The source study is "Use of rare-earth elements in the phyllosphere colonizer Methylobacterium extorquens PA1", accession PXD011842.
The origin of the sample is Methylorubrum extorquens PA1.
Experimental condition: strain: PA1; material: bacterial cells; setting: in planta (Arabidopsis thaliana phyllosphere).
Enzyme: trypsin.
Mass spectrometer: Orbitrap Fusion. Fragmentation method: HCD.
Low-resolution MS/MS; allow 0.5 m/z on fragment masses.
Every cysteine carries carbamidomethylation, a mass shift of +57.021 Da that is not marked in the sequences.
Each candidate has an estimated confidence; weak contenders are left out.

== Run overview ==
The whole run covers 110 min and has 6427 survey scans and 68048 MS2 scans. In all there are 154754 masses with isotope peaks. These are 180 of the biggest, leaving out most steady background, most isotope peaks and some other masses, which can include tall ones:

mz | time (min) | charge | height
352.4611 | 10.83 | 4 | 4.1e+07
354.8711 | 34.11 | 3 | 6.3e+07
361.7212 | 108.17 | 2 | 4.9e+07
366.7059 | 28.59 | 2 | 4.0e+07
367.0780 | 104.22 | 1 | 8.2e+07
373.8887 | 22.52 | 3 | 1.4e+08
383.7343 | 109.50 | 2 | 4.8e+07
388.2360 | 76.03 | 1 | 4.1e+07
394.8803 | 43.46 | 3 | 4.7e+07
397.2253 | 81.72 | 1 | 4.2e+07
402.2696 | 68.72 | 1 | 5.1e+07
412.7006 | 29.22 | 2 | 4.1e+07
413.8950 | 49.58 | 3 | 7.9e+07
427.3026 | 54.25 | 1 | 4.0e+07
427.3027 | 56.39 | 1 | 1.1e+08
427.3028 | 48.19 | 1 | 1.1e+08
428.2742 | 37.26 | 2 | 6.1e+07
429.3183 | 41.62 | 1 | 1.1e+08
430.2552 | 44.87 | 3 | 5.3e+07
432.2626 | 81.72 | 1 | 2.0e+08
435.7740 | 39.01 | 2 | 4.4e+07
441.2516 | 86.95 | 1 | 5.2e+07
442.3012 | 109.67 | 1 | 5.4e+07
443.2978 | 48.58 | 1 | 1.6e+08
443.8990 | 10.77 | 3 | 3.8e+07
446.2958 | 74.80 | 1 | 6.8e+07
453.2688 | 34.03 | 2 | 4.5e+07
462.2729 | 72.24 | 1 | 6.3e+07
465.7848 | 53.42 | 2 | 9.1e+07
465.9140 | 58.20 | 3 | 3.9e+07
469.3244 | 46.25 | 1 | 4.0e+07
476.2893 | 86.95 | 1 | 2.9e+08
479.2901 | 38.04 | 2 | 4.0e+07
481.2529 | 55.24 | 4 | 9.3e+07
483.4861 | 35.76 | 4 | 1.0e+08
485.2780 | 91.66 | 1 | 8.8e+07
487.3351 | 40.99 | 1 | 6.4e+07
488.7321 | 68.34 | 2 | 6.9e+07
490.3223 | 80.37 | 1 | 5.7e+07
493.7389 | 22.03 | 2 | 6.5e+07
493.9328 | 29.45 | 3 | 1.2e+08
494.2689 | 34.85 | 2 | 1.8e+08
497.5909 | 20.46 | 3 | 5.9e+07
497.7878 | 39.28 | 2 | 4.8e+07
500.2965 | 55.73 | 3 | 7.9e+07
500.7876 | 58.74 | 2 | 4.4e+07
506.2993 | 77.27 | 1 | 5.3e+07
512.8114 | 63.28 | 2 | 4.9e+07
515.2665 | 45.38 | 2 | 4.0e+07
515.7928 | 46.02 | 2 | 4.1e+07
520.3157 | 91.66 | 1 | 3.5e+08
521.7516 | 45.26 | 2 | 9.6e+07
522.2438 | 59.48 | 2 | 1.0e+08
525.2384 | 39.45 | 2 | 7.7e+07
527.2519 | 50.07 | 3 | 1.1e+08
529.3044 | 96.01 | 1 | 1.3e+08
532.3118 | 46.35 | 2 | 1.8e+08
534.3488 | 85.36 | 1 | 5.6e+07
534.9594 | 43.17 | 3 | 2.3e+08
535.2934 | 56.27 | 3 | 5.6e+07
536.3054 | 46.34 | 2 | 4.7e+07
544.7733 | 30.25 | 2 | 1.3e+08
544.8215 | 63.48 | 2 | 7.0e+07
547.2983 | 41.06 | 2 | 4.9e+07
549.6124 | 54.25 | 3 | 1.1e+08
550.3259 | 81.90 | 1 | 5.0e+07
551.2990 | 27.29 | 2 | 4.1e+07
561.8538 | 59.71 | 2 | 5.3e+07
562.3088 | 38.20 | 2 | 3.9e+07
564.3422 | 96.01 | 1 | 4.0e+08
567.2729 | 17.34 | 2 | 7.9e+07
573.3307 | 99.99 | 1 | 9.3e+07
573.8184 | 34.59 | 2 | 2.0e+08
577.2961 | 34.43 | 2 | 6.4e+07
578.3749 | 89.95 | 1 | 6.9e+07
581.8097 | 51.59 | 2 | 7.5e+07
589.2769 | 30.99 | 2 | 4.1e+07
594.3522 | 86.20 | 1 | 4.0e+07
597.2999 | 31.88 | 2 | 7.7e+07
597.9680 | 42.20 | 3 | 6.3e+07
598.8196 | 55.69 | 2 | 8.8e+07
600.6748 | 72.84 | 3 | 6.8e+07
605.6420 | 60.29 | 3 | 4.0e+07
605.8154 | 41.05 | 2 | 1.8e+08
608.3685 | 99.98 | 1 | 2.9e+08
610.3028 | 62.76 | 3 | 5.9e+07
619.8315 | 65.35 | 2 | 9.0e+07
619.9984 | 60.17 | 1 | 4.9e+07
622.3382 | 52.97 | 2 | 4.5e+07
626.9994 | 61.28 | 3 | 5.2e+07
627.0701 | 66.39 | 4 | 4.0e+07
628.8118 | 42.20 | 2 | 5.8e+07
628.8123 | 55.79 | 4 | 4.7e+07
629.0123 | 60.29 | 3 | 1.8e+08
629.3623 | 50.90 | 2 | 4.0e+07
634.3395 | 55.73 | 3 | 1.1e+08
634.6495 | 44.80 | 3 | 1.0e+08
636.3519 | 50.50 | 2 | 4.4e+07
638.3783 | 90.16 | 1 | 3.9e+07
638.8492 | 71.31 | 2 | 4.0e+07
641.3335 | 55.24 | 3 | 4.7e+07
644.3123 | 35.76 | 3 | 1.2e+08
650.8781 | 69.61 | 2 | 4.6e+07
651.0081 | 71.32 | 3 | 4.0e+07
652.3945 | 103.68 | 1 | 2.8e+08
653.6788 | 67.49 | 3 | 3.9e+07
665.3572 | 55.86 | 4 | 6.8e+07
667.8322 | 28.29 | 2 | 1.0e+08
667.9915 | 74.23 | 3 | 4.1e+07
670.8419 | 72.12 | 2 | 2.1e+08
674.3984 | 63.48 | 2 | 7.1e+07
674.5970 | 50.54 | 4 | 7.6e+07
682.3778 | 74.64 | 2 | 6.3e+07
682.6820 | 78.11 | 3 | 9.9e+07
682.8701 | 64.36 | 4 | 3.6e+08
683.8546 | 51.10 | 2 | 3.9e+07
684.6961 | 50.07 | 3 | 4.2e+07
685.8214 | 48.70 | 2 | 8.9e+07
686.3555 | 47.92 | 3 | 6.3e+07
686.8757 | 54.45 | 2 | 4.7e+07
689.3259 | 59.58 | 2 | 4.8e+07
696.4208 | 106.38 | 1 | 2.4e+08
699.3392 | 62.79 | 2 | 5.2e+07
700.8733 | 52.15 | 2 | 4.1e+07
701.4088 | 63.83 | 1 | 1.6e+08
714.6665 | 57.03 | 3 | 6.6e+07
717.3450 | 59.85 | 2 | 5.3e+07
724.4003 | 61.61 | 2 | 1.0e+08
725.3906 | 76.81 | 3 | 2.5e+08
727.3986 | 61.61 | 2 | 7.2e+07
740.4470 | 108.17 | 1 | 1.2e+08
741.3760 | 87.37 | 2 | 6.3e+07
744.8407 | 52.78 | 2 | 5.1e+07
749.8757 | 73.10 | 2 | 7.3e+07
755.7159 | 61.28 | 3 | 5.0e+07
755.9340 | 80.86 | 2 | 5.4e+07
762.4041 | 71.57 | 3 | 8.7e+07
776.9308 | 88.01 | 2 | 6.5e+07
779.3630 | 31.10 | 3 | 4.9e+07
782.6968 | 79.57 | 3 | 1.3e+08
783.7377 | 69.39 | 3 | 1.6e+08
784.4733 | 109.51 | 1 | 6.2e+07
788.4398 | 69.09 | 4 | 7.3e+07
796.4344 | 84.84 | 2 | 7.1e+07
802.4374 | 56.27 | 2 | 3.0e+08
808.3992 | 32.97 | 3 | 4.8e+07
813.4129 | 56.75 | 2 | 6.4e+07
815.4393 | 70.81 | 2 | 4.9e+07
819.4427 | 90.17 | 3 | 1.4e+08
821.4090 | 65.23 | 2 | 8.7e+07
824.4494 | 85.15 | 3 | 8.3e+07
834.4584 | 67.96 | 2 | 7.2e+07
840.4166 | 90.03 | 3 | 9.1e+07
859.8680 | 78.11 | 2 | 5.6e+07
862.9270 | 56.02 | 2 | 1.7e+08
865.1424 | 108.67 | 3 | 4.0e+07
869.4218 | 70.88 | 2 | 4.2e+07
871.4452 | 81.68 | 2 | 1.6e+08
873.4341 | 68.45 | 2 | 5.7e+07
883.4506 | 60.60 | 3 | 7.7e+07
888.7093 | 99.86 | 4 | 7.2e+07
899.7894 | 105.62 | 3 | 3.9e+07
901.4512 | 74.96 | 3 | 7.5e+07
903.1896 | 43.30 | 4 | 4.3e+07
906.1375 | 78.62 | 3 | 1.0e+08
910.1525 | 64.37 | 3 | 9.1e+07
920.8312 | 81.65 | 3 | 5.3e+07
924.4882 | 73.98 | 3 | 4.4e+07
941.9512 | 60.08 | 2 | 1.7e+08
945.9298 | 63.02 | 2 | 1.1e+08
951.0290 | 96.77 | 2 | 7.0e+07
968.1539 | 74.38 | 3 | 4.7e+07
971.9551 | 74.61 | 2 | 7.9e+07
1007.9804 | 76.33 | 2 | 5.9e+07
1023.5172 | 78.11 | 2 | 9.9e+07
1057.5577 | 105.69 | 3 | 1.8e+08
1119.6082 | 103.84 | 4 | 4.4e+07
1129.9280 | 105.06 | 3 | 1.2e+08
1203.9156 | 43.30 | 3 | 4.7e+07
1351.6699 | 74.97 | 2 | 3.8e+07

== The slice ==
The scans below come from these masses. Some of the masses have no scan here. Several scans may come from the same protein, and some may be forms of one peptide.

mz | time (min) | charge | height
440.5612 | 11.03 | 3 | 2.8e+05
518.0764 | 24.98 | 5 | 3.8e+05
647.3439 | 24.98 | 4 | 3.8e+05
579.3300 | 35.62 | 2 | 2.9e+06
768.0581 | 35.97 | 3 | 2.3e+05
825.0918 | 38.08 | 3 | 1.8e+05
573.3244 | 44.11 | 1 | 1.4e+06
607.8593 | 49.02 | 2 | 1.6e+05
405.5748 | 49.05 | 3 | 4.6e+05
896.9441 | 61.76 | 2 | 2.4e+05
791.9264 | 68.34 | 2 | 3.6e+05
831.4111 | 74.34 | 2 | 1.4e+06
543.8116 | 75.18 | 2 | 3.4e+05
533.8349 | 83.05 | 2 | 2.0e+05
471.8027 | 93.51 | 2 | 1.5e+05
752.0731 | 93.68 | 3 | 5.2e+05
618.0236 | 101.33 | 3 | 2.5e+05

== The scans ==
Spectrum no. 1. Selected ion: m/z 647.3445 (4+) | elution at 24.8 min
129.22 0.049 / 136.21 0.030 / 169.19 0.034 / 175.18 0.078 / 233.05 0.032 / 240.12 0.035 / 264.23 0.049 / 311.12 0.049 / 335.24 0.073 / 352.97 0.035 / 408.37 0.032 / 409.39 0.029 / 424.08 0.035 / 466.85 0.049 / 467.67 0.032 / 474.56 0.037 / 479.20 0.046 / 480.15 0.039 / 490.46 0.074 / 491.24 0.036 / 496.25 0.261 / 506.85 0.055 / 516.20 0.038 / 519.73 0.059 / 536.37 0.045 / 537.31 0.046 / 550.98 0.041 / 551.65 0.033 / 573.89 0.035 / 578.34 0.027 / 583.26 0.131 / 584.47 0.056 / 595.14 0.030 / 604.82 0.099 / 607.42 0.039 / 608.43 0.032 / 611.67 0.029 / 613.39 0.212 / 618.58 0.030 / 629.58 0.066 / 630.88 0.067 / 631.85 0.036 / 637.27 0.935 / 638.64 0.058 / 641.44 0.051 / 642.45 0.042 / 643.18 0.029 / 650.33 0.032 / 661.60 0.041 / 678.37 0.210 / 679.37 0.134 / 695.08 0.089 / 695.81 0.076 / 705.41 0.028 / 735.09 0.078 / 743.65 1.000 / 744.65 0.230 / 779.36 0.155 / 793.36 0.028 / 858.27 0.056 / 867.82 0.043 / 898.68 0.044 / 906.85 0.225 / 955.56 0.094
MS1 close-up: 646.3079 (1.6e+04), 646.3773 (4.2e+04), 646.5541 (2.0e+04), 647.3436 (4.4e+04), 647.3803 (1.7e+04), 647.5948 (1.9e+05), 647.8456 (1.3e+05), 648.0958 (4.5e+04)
Best match: KAPAPAAAPPSAAPYGTNPGEGRPGKR - secure
Protein: Cell division coordinator CpoB (cpoB, A0A2N9AHW9, Methylorubrum extorquens)
Peak assignments: y1 at 175.18, y5 at 613.39, y13^2+ at 695.08, y14^2+ at 743.65, y14^3+ at 496.25, y15^2+ at 779.36, y18^2+ at 906.85, y18^3+ at 604.82, y19^3+ at 637.27, b6 at 536.37, b7 at 607.42, b8 at 678.37, Imm-Y at 136.21

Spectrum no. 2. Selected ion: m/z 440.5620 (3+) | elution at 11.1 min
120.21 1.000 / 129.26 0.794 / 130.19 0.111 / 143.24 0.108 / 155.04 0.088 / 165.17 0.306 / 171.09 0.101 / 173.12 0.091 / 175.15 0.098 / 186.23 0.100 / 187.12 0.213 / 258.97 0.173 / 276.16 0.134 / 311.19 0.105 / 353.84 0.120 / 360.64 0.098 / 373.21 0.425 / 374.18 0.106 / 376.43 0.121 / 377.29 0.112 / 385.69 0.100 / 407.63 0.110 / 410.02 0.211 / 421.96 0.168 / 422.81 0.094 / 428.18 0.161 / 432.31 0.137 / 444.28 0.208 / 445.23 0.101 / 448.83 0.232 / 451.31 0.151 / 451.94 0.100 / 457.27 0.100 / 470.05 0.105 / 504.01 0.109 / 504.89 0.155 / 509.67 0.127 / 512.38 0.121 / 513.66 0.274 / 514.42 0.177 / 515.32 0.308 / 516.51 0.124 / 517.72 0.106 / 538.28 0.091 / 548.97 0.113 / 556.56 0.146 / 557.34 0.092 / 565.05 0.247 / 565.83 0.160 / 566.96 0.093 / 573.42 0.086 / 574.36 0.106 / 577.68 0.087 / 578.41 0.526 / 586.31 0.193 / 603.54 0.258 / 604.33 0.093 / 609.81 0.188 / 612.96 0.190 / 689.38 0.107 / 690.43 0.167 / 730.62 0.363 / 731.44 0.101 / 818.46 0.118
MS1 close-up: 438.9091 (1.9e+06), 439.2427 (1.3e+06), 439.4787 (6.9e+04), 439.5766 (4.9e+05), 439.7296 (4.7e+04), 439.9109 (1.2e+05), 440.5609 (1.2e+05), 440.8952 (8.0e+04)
Best match: FQEGKGSAAAPTR - secure
Protein: Cell division coordinator CpoB (cpoB, A0A2N9AHW9, Methylorubrum extorquens)
Peak assignments: y1 at 175.15, y3 at 373.21, y4 at 444.28, y5 at 515.32, y6 at 586.31, b12^2+ at 573.42, y2 or b2 at 276.16, Imm-F at 120.21, y3 M+1 at 374.18, y5 M+1 at 516.51

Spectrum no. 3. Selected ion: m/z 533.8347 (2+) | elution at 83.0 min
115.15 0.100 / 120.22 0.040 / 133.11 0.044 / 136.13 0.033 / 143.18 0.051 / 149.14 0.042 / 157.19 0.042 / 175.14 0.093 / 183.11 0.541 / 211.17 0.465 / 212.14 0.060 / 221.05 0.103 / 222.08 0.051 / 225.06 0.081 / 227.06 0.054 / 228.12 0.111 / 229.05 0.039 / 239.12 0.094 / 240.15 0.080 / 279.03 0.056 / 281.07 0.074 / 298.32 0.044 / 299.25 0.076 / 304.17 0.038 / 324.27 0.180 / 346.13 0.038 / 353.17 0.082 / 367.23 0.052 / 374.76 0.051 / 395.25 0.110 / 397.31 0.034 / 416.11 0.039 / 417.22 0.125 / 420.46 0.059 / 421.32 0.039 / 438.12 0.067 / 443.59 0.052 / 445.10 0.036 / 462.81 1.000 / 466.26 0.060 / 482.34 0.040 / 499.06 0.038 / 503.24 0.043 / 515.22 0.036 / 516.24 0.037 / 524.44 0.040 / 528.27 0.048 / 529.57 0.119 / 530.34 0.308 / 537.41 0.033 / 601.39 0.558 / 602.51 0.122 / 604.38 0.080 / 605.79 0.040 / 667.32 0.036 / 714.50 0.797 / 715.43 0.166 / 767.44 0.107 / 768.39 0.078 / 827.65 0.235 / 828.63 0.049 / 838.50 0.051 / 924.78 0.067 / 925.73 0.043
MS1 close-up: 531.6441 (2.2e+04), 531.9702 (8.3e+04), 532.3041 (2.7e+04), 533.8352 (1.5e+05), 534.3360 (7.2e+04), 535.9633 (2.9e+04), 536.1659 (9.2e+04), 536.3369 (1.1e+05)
Best match: AAPLLALLER - secure
Protein: AsmA domain-containing protein (Mchl_0365, B7KZ29, Methylorubrum extorquens)
Peak assignments: y1 at 175.14, y2 at 304.17, y3 at 417.22, y4 at 530.34, y5 at 601.39, y6 at 714.50, y7 at 827.65, y8^2+ at 462.81, b2 at 143.18, b3 at 240.15, b4 at 353.17, b5 at 466.26, b6 at 537.41, y1-H2O at 157.19, a2 at 115.15, y5 M+1 at 602.51, y6 M+1 at 715.43, y7 M+1 at 828.63

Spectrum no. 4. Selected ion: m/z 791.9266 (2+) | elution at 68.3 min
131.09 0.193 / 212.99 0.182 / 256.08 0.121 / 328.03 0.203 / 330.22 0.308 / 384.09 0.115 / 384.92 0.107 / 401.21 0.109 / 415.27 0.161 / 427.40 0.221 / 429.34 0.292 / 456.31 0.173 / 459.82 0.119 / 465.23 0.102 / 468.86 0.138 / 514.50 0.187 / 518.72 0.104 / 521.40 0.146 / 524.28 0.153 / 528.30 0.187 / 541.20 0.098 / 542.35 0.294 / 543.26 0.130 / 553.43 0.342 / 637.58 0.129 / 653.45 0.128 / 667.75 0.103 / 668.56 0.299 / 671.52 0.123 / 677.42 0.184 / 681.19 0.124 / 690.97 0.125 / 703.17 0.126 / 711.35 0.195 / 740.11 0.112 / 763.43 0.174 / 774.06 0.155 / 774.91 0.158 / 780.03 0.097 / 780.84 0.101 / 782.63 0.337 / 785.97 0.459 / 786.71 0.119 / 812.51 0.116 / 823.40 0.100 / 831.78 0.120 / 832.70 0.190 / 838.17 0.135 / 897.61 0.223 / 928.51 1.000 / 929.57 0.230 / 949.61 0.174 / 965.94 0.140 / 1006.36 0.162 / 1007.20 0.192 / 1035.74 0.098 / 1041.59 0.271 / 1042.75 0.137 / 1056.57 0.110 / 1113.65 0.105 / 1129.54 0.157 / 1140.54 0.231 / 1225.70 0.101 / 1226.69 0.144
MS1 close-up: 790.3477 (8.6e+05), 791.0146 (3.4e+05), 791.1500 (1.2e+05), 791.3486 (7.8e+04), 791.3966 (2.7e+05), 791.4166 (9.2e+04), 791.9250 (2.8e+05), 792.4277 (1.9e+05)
Best match: LTDLVLPGADAGAVDR - probable
Protein: AsmA domain-containing protein (Mchl_0365, B7KZ29, Methylorubrum extorquens)
Peak assignments: y10 at 928.51, y11 at 1041.59, y11^2+ at 521.40, y12 at 1140.54, b3 at 330.22, b5 at 542.35, b5-H2O at 524.28, a4 at 415.27, parent-H2O^2+ at 782.63, b5 M+1 at 543.26, y10 M+1 at 929.57, y11 M+1 at 1042.75

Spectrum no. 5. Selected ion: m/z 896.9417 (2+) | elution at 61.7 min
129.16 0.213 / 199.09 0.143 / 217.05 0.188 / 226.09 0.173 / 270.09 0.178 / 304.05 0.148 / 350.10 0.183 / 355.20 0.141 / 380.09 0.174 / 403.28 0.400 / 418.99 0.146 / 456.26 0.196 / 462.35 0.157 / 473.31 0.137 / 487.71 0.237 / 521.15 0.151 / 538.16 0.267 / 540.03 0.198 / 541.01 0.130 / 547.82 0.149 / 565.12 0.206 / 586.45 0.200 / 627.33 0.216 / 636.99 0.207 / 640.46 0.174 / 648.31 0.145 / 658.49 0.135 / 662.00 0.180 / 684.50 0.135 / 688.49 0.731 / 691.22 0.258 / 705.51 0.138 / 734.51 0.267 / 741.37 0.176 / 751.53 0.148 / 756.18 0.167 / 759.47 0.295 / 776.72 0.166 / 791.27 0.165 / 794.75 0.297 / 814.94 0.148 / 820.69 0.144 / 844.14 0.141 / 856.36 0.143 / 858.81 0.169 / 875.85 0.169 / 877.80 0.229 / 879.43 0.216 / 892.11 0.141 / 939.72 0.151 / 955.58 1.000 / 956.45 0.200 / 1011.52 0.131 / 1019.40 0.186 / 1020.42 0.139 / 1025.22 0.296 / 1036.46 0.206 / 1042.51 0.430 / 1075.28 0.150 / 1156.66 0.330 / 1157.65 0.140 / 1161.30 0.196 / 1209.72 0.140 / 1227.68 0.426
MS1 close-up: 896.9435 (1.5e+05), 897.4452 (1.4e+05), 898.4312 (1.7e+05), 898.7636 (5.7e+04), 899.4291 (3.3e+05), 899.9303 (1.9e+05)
Best match: VSTDYANSPVAPEAMLK - secure
Protein: Cell division coordinator CpoB (cpoB, A0A2N9AHW9, Methylorubrum extorquens)
Peak assignments: y4 at 462.35, y6 at 688.49, y7 at 759.47, y9 at 955.58, y10 at 1042.51, y11 at 1156.66, y12 at 1227.68, b4 at 403.28, y1-H2O at 129.16, y12-H2O at 1209.72, y9 M+1 at 956.45, y11 M+1 at 1157.65

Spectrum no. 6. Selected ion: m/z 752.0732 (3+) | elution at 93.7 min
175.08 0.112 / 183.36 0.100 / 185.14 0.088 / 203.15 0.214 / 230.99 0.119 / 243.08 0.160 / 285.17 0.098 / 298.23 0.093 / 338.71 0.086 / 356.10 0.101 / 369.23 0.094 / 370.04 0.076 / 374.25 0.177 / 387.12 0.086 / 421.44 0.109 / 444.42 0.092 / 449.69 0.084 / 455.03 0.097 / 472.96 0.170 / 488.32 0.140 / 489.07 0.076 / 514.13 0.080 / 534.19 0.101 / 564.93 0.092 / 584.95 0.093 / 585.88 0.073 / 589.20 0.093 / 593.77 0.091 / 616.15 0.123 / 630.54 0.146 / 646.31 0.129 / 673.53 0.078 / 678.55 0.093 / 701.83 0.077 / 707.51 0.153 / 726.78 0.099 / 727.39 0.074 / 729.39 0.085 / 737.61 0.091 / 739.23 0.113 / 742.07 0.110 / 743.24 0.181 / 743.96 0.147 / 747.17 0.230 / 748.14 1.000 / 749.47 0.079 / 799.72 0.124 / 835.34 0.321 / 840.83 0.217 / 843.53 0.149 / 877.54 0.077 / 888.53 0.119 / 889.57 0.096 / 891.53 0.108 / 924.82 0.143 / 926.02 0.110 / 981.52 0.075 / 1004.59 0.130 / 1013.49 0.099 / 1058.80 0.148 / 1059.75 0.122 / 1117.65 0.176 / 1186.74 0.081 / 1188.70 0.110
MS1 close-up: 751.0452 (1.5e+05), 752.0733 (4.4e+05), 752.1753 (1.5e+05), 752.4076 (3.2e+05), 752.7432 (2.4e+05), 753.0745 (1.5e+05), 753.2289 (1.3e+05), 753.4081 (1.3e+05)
Best match: MVNQIAIAGAVQGLSEAIHFGK - secure
Protein: Putative 2-hydroxy-3-oxopropionate reductase (TK0001_3150, A0A2N9AR35, Methylorubrum extorquens)
Peak assignments: y4 at 488.32, y8 at 888.53, y10 at 1058.80, y11 at 1186.74, y11^2+ at 593.77, y14^2+ at 707.51, y15^2+ at 743.24, y16^2+ at 799.72, y17^2+ at 835.34, y18^2+ at 891.53, b2 at 230.99, b15^2+ at 727.39, a2 at 203.15, y10 M+1 at 1059.75

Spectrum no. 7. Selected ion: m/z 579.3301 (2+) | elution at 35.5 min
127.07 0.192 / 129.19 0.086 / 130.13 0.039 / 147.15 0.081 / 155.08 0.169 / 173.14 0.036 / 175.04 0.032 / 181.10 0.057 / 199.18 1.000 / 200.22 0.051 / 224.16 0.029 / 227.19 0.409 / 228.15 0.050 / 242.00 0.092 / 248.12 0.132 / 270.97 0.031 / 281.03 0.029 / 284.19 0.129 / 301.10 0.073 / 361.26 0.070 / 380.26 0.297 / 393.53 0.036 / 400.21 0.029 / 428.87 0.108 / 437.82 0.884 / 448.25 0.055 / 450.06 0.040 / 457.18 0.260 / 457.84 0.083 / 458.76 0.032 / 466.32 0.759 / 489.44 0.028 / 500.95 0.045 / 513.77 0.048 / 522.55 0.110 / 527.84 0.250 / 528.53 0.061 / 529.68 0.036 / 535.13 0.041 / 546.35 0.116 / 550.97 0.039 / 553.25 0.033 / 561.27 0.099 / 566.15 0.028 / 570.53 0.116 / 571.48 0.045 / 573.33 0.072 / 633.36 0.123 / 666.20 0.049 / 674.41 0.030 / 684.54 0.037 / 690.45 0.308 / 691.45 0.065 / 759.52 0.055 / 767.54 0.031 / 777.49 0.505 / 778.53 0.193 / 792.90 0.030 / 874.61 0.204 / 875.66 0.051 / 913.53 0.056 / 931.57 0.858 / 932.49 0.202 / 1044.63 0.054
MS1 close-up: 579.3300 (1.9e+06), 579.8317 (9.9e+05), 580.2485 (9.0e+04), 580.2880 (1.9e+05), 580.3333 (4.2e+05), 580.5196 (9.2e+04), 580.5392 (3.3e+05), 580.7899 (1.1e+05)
Best match: LLGPSGSGQLTK - secure
Protein: Putative 2-hydroxy-3-oxopropionate reductase (TK0001_3150, A0A2N9AR35, Methylorubrum extorquens)
Peak assignments: y1 at 147.15, y2 at 248.12, y3 at 361.26, y4 at 489.44, y5 at 546.35, y6 at 633.36, y7 at 690.45, y8 at 777.49, y9 at 874.61, y9^2+ at 437.82, y10 at 931.57, y10^2+ at 466.32, y11 at 1044.63, b2 at 227.19, b3 at 284.19, y1-H2O at 129.19, y8-H2O at 759.52, y8-H2O^2+ at 380.26, y9-H2O^2+ at 428.87, y10-H2O at 913.53, a2 at 199.18, parent-H2O^2+ at 570.53, y7 M+1 at 691.45, y8 M+1 at 778.53, y9 M+1 at 875.66, y10 M+1 at 932.49

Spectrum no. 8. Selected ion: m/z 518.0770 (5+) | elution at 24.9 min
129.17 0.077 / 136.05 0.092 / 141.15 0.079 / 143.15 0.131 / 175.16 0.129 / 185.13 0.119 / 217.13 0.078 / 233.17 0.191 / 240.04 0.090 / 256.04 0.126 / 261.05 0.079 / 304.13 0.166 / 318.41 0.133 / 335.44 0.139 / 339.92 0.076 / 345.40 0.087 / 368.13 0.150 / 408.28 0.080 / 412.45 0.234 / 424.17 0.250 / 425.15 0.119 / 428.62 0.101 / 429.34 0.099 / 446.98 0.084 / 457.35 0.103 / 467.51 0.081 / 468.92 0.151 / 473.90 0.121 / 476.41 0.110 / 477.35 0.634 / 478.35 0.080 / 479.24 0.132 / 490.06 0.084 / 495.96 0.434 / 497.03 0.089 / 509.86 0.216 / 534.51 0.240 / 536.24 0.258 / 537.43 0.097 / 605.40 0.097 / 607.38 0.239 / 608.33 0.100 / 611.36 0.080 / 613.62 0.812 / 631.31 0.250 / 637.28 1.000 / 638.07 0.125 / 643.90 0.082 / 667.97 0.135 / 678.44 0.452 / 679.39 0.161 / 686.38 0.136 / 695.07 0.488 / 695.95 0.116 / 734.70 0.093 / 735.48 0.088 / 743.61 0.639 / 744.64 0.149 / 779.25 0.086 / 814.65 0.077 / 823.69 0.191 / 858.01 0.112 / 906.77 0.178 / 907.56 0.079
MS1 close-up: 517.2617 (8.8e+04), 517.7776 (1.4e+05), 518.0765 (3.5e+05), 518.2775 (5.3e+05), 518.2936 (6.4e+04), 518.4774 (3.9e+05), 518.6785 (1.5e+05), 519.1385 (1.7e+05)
Same neutral mass as scan 1, in a different charge state and at about the same time. Recurring here: scan 1's b8, y1, y13^2+, y14^2+, y14^3+, y15^2+, y18^2+ and y19^3+.
Best match: KAPAPAAAPPSAAPYGTNPGEGRPGKR - secure
Protein: Cell division coordinator CpoB (cpoB, A0A2N9AHW9, Methylorubrum extorquens)
Peak assignments: y1 at 175.16, y4 at 457.35, y9^2+ at 477.35, y10^2+ at 534.51, y13^2+ at 695.07, y14^2+ at 743.61, y14^3+ at 495.96, y15^2+ at 779.25, y16^2+ at 814.65, y17^2+ at 858.01, y18^2+ at 906.77, y19^3+ at 637.28, b4 at 368.13, b5^2+ at 233.17, b6 at 536.24, b7 at 607.38, b8 at 678.44, b8^2+ at 339.92, y5 or y12^2+ at 613.62, Imm-Y at 136.05, b6 M+1 at 537.43, b7 M+1 at 608.33, b8 M+1 at 679.39

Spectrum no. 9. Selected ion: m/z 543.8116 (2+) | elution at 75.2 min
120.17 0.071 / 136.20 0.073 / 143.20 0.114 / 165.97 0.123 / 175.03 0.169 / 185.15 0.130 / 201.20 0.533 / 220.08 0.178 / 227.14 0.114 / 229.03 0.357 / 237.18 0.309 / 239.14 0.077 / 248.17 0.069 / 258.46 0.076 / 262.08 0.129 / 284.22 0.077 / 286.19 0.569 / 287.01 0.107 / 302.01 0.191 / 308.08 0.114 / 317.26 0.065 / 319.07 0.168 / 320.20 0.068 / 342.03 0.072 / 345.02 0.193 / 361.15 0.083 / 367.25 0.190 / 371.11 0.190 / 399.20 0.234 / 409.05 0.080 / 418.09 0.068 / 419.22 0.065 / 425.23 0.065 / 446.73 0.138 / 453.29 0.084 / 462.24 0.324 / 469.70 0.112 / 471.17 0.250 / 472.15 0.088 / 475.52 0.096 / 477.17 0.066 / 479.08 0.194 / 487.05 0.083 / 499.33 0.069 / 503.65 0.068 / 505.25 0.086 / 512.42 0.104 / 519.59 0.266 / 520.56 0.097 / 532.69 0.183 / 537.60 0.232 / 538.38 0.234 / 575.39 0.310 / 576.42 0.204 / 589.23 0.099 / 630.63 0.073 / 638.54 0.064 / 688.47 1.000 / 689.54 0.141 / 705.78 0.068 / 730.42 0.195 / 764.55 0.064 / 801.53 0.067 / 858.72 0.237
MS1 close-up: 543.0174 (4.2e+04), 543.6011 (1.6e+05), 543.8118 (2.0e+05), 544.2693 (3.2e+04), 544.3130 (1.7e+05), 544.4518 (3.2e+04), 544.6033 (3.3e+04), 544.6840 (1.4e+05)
Best match: DLGILLAESR - secure
Protein: Putative 2-hydroxy-3-oxopropionate reductase (TK0001_3150, A0A2N9AR35, Methylorubrum extorquens)
Peak assignments: y1 at 175.03, y2 at 262.08, y4 at 462.24, y5 at 575.39, y6 at 688.47, y6^2+ at 345.02, y7 at 801.53, b2 at 229.03, b3 at 286.19, b4 at 399.20, b5 at 512.42, a2 at 201.20, y6 M+1 at 689.54

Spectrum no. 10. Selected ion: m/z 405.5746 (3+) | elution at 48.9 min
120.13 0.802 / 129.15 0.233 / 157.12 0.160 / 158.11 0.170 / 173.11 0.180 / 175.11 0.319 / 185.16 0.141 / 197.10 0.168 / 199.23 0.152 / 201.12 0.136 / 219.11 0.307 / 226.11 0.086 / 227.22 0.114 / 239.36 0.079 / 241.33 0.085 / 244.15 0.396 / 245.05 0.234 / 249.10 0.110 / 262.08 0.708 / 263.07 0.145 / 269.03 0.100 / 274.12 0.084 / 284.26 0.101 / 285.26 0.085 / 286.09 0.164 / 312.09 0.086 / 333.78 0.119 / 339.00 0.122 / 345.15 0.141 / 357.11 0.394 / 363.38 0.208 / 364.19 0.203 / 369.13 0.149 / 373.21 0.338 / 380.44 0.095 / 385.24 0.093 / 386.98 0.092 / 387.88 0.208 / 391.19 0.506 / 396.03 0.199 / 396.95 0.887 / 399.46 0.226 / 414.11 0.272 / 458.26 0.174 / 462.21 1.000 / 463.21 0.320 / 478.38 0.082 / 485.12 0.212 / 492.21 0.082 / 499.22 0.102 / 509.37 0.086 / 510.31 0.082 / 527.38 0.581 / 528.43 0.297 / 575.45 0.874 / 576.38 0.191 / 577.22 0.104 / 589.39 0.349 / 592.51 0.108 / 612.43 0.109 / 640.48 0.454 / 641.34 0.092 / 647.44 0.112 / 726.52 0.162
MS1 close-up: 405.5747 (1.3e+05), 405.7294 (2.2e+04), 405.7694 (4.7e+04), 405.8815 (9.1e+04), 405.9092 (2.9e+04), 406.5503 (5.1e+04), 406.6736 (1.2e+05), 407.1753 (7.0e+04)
Against scan 9, the neutral mass is about 128.09 Da heavier. Shared peaks include scan 9's y1, y2, y4 and y5. Shifted by that mass: that scan's b2 to 357.11 (b3 here), b3 to 414.11 (b4 here), b4 to 527.38 (b5 here), b5 to 640.48 (b6 here).
Best match: KDLGILLAESR - secure
Protein: Putative 2-hydroxy-3-oxopropionate reductase (TK0001_3150, A0A2N9AR35, Methylorubrum extorquens)
Peak assignments: y1 at 175.11, y2 at 262.08, y3 at 391.19, y4 at 462.21, y5 at 575.45, b2 at 244.15, b3 at 357.11, b4 at 414.11, b5 at 527.38, b6 at 640.48, y1-H2O at 157.12, y1-NH3 at 158.11, b2-H2O at 226.11, y4 M+1 at 463.21, y5 M+1 at 576.38, b6 M+1 at 641.34

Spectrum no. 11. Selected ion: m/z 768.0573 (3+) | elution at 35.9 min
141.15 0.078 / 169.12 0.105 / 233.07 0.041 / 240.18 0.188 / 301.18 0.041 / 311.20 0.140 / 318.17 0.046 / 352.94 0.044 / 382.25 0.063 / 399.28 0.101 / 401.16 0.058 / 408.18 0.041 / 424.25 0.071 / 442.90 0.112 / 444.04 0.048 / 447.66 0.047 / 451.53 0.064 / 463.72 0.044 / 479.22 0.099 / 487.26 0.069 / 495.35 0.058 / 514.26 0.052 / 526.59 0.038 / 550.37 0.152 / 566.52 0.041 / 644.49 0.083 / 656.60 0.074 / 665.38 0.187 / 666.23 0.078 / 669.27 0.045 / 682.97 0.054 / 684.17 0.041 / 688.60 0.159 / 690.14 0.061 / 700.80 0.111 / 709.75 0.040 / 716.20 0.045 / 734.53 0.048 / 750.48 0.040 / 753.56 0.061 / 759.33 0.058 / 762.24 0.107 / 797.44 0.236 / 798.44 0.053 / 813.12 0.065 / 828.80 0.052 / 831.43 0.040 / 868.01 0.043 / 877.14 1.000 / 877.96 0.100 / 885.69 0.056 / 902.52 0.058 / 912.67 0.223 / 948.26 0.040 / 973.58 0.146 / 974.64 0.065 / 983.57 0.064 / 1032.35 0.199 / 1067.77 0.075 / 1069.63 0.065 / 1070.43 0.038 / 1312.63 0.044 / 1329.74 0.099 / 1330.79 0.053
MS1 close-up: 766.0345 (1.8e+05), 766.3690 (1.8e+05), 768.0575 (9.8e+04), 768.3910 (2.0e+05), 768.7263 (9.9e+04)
Best match: APAPAAAPPSAAPYGTNPGEGRPGK - secure
Protein: Cell division coordinator CpoB (cpoB, A0A2N9AHW9, Methylorubrum extorquens)
Peak assignments: y3 at 301.18, y5 at 514.26, y8 at 797.44, y8^2+ at 399.28, y11 at 1069.63, y13 at 1329.74, y13^2+ at 665.38, y14^2+ at 700.80, y18^2+ at 877.14, y19^2+ at 912.67, y20^2+ at 948.26, y21^2+ at 983.57, y22^2+ at 1032.35, y22^3+ at 688.60, y23^2+ at 1067.77, b2 at 169.12, b3 at 240.18, b5 at 408.18, b6 at 479.22, b7 at 550.37, b10 at 831.43, b11 at 902.52, b12 at 973.58, b12^2+ at 487.26, b17^2+ at 753.56, y13-NH3 at 1312.63, y18-H2O^2+ at 868.01, a2 at 141.15, parent-H2O^3+ at 762.24, y8 M+1 at 798.44, b12 M+1 at 974.64, y13 M+1 at 1330.79

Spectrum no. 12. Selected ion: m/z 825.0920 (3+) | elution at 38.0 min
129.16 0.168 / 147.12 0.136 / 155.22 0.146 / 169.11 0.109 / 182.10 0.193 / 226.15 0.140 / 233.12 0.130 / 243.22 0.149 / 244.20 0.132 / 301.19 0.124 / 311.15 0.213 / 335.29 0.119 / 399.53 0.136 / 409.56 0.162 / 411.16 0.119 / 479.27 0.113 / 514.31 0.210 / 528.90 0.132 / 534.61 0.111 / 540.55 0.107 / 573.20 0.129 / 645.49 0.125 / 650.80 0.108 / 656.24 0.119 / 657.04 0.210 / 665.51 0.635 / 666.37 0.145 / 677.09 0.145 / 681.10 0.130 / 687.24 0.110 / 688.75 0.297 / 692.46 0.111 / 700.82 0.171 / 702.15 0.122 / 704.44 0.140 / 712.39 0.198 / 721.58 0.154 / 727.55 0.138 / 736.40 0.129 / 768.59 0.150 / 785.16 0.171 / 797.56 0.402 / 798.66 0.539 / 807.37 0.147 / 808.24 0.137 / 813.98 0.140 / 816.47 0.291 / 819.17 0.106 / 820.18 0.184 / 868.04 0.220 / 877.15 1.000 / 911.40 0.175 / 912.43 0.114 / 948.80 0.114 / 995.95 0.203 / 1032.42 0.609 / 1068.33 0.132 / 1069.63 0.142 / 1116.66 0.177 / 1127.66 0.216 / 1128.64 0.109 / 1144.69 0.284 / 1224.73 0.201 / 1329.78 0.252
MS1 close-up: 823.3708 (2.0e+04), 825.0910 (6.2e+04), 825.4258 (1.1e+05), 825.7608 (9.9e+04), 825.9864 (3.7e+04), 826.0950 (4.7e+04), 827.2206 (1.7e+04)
Best match: [Carbamyl]-KAPAPAAAPPSAAPYGTNPGEGRPGK - outside chance; K[Carbamyl]APAPAAAPPSAAPYGTNPGEGRPGK - outside chance
Positional isomers that this scan does not fully resolve.
Protein: Cell division coordinator CpoB (cpoB, A0A2N9AHW9, Methylorubrum extorquens), if the peptide is right
Peak assignments (first sequence): y1 at 147.12, y3 at 301.19, y5 at 514.31, y8 at 797.56, y8^2+ at 399.53, y9 at 911.40, y11 at 1069.63, y13 at 1329.78, y13^2+ at 665.51, y15^2+ at 736.40, y18^2+ at 877.15, y22^2+ at 1032.42, y22^3+ at 688.75, y23^3+ at 712.39, b2 at 243.22, b4 at 411.16, b8 at 721.58, b13 at 1144.69, b13^2+ at 573.20, y1-H2O at 129.16, b2-NH3 at 226.15, b8-NH3 at 704.44, y9 M+1 at 912.43

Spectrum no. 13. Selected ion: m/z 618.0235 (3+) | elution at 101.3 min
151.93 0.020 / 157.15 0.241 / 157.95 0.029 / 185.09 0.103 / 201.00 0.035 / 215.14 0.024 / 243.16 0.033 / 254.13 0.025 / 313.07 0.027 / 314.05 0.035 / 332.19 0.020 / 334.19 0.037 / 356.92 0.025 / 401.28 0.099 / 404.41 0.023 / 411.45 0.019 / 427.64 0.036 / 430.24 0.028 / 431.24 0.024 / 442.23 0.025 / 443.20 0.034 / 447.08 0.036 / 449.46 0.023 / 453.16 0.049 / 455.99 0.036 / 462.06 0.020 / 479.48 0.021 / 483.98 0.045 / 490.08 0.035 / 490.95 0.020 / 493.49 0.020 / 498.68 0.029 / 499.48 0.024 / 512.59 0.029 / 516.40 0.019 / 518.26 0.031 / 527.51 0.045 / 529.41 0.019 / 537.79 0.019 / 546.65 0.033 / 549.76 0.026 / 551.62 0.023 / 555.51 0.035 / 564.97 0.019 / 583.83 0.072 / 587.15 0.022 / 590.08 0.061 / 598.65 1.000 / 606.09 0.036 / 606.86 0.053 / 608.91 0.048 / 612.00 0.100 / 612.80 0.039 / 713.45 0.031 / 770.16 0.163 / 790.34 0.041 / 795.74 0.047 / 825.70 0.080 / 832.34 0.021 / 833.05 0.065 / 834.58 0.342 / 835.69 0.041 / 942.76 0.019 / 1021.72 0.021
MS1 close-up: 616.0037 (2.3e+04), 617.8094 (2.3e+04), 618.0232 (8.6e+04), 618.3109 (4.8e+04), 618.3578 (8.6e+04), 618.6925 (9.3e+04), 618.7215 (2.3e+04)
Best match: AIELDDPRVTLLDLLR - secure
Protein: (2Fe-2S)-binding protein (KEC54_15760, A0AAX3W966, Methylorubrum extorquens)
Peak assignments: y3 at 401.28, y4 at 516.40, y10^2+ at 598.65, y12^2+ at 713.45, y13^2+ at 770.16, y14^2+ at 834.58, b2 at 185.09, b3 at 314.05, a2 or y1-H2O at 157.15

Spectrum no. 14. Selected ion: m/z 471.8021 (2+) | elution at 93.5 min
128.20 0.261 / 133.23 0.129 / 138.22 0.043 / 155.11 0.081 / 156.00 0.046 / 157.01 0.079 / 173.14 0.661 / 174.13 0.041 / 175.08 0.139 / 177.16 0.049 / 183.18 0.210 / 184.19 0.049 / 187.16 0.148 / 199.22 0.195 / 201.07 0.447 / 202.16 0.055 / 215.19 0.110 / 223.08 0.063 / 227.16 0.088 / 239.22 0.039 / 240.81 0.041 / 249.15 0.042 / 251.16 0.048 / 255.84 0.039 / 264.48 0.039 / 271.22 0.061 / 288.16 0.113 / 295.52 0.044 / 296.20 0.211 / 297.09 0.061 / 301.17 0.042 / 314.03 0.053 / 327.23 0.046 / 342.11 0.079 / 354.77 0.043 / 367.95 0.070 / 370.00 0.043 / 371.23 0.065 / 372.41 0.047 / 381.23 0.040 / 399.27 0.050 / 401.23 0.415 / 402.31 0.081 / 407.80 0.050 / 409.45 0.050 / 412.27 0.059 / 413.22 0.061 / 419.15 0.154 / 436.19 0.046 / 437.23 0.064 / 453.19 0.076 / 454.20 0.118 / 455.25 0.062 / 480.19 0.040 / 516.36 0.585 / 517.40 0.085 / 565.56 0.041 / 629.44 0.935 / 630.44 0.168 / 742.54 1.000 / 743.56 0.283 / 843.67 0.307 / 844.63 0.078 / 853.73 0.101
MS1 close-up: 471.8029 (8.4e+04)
Best match: VTLLDLLR - secure
Protein: (2Fe-2S)-binding protein (KEC54_15760, A0AAX3W966, Methylorubrum extorquens)
Peak assignments: y1 at 175.08, y2 at 288.16, y3 at 401.23, y4 at 516.36, y5 at 629.44, y6 at 742.54, y7 at 843.67, b2 at 201.07, y2-NH3 at 271.22, b2-H2O at 183.18, b3-H2O at 296.20, a2 at 173.14, y3 M+1 at 402.31, y4 M+1 at 517.40, y5 M+1 at 630.44, y6 M+1 at 743.56, y7 M+1 at 844.63

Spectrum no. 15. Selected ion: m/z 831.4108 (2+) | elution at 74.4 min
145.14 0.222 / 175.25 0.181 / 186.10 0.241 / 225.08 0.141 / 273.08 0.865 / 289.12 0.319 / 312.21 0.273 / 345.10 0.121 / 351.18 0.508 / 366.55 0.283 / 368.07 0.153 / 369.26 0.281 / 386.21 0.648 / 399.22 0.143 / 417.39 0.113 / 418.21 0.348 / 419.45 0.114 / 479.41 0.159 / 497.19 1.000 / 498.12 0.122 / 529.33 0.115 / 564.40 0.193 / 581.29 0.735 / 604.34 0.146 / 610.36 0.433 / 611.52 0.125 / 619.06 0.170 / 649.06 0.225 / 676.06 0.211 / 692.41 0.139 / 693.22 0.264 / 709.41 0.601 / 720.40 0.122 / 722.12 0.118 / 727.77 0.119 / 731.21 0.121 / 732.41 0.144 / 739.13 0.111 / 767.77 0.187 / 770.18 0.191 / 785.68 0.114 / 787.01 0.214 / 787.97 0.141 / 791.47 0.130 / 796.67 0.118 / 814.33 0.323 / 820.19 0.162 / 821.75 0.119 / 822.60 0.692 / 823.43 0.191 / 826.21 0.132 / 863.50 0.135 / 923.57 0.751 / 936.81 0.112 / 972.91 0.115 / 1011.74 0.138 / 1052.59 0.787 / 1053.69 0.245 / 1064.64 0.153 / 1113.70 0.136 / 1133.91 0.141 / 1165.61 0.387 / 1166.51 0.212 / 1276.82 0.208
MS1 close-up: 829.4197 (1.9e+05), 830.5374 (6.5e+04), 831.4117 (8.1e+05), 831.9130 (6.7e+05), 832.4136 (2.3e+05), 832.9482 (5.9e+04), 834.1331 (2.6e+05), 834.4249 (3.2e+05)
Best match: [Gln->pyro-Glu]-QLSGQIETLQYENR - secure
Protein: Cell division coordinator CpoB (cpoB, A0A2N9AHW9, Methylorubrum extorquens)
Peak assignments: y1 at 175.25, y2 at 289.12, y3 at 418.21, y4 at 581.29, y5 at 709.41, y7 at 923.57, y8 at 1052.59, y9 at 1165.61, y11^2+ at 676.06, b2 at 225.08, b3 at 312.21, b4 at 369.26, b5 at 497.19, b6 at 610.36, b4-H2O at 351.18, b10-NH3 at 1064.64, parent-H2O^2+ at 822.60, b5 M+1 at 498.12, b6 M+1 at 611.52, y8 M+1 at 1053.69, y9 M+1 at 1166.51

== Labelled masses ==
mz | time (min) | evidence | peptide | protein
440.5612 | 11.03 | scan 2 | FQEGKGSAAAPTR | cpoB
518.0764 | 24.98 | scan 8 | KAPAPAAAPPSAAPYGTNPGEGRPGKR | cpoB
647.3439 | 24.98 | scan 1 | KAPAPAAAPPSAAPYGTNPGEGRPGKR | cpoB
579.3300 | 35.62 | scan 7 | LLGPSGSGQLTK | Putative 2-hydroxy-3-oxopropionate reductase (A0A2N9AR35)
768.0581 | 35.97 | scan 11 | APAPAAAPPSAAPYGTNPGEGRPGK | cpoB
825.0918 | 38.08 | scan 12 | [Carbamyl]-KAPAPAAAPPSAAPYGTNPGEGRPGK (only a guess) | cpoB, if the peptide is right
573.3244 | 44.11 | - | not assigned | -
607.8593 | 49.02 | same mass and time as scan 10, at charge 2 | KDLGILLAESR | Putative 2-hydroxy-3-oxopropionate reductase (A0A2N9AR35)
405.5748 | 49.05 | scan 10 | KDLGILLAESR | Putative 2-hydroxy-3-oxopropionate reductase (A0A2N9AR35)
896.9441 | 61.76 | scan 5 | VSTDYANSPVAPEAMLK | cpoB
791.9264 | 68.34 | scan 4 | LTDLVLPGADAGAVDR | AsmA domain-containing protein (B7KZ29)
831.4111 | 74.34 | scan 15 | [Gln->pyro-Glu]-QLSGQIETLQYENR | cpoB
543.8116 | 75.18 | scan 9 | DLGILLAESR | Putative 2-hydroxy-3-oxopropionate reductase (A0A2N9AR35)
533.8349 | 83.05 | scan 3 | AAPLLALLER | AsmA domain-containing protein (B7KZ29)
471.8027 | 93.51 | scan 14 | VTLLDLLR | (2Fe-2S)-binding protein (A0AAX3W966)
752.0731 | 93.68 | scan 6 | MVNQIAIAGAVQGLSEAIHFGK | Putative 2-hydroxy-3-oxopropionate reductase (A0A2N9AR35)
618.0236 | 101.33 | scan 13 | AIELDDPRVTLLDLLR | (2Fe-2S)-binding protein (A0AAX3W966)

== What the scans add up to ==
- Scans 1, 2, 5, 8, 11 and 15: 5 peptides of Cell division coordinator CpoB (cpoB, A0A2N9AHW9, Methylorubrum extorquens). These scans cover residues 44-57, 74-113 and 278-294 of its 341 residues. Scan 12 may belong here too.
- Scans 3 and 4: 2 peptides of AsmA domain-containing protein (Mchl_0365, B7KZ29, Methylorubrum extorquens). These scans cover residues 582-591 and 944-959 of its 1175 residues.
- Scans 6, 7, 9 and 10: 4 peptides of Putative 2-hydroxy-3-oxopropionate reductase (TK0001_3150, A0A2N9AR35, Methylorubrum extorquens). These scans cover residues 161-194 and 240-250 of its 288 residues.
- Scans 13 and 14: 2 peptides of (2Fe-2S)-binding protein (KEC54_15760, A0AAX3W966, Methylorubrum extorquens). These scans cover residues 15-30 of its 165 residues.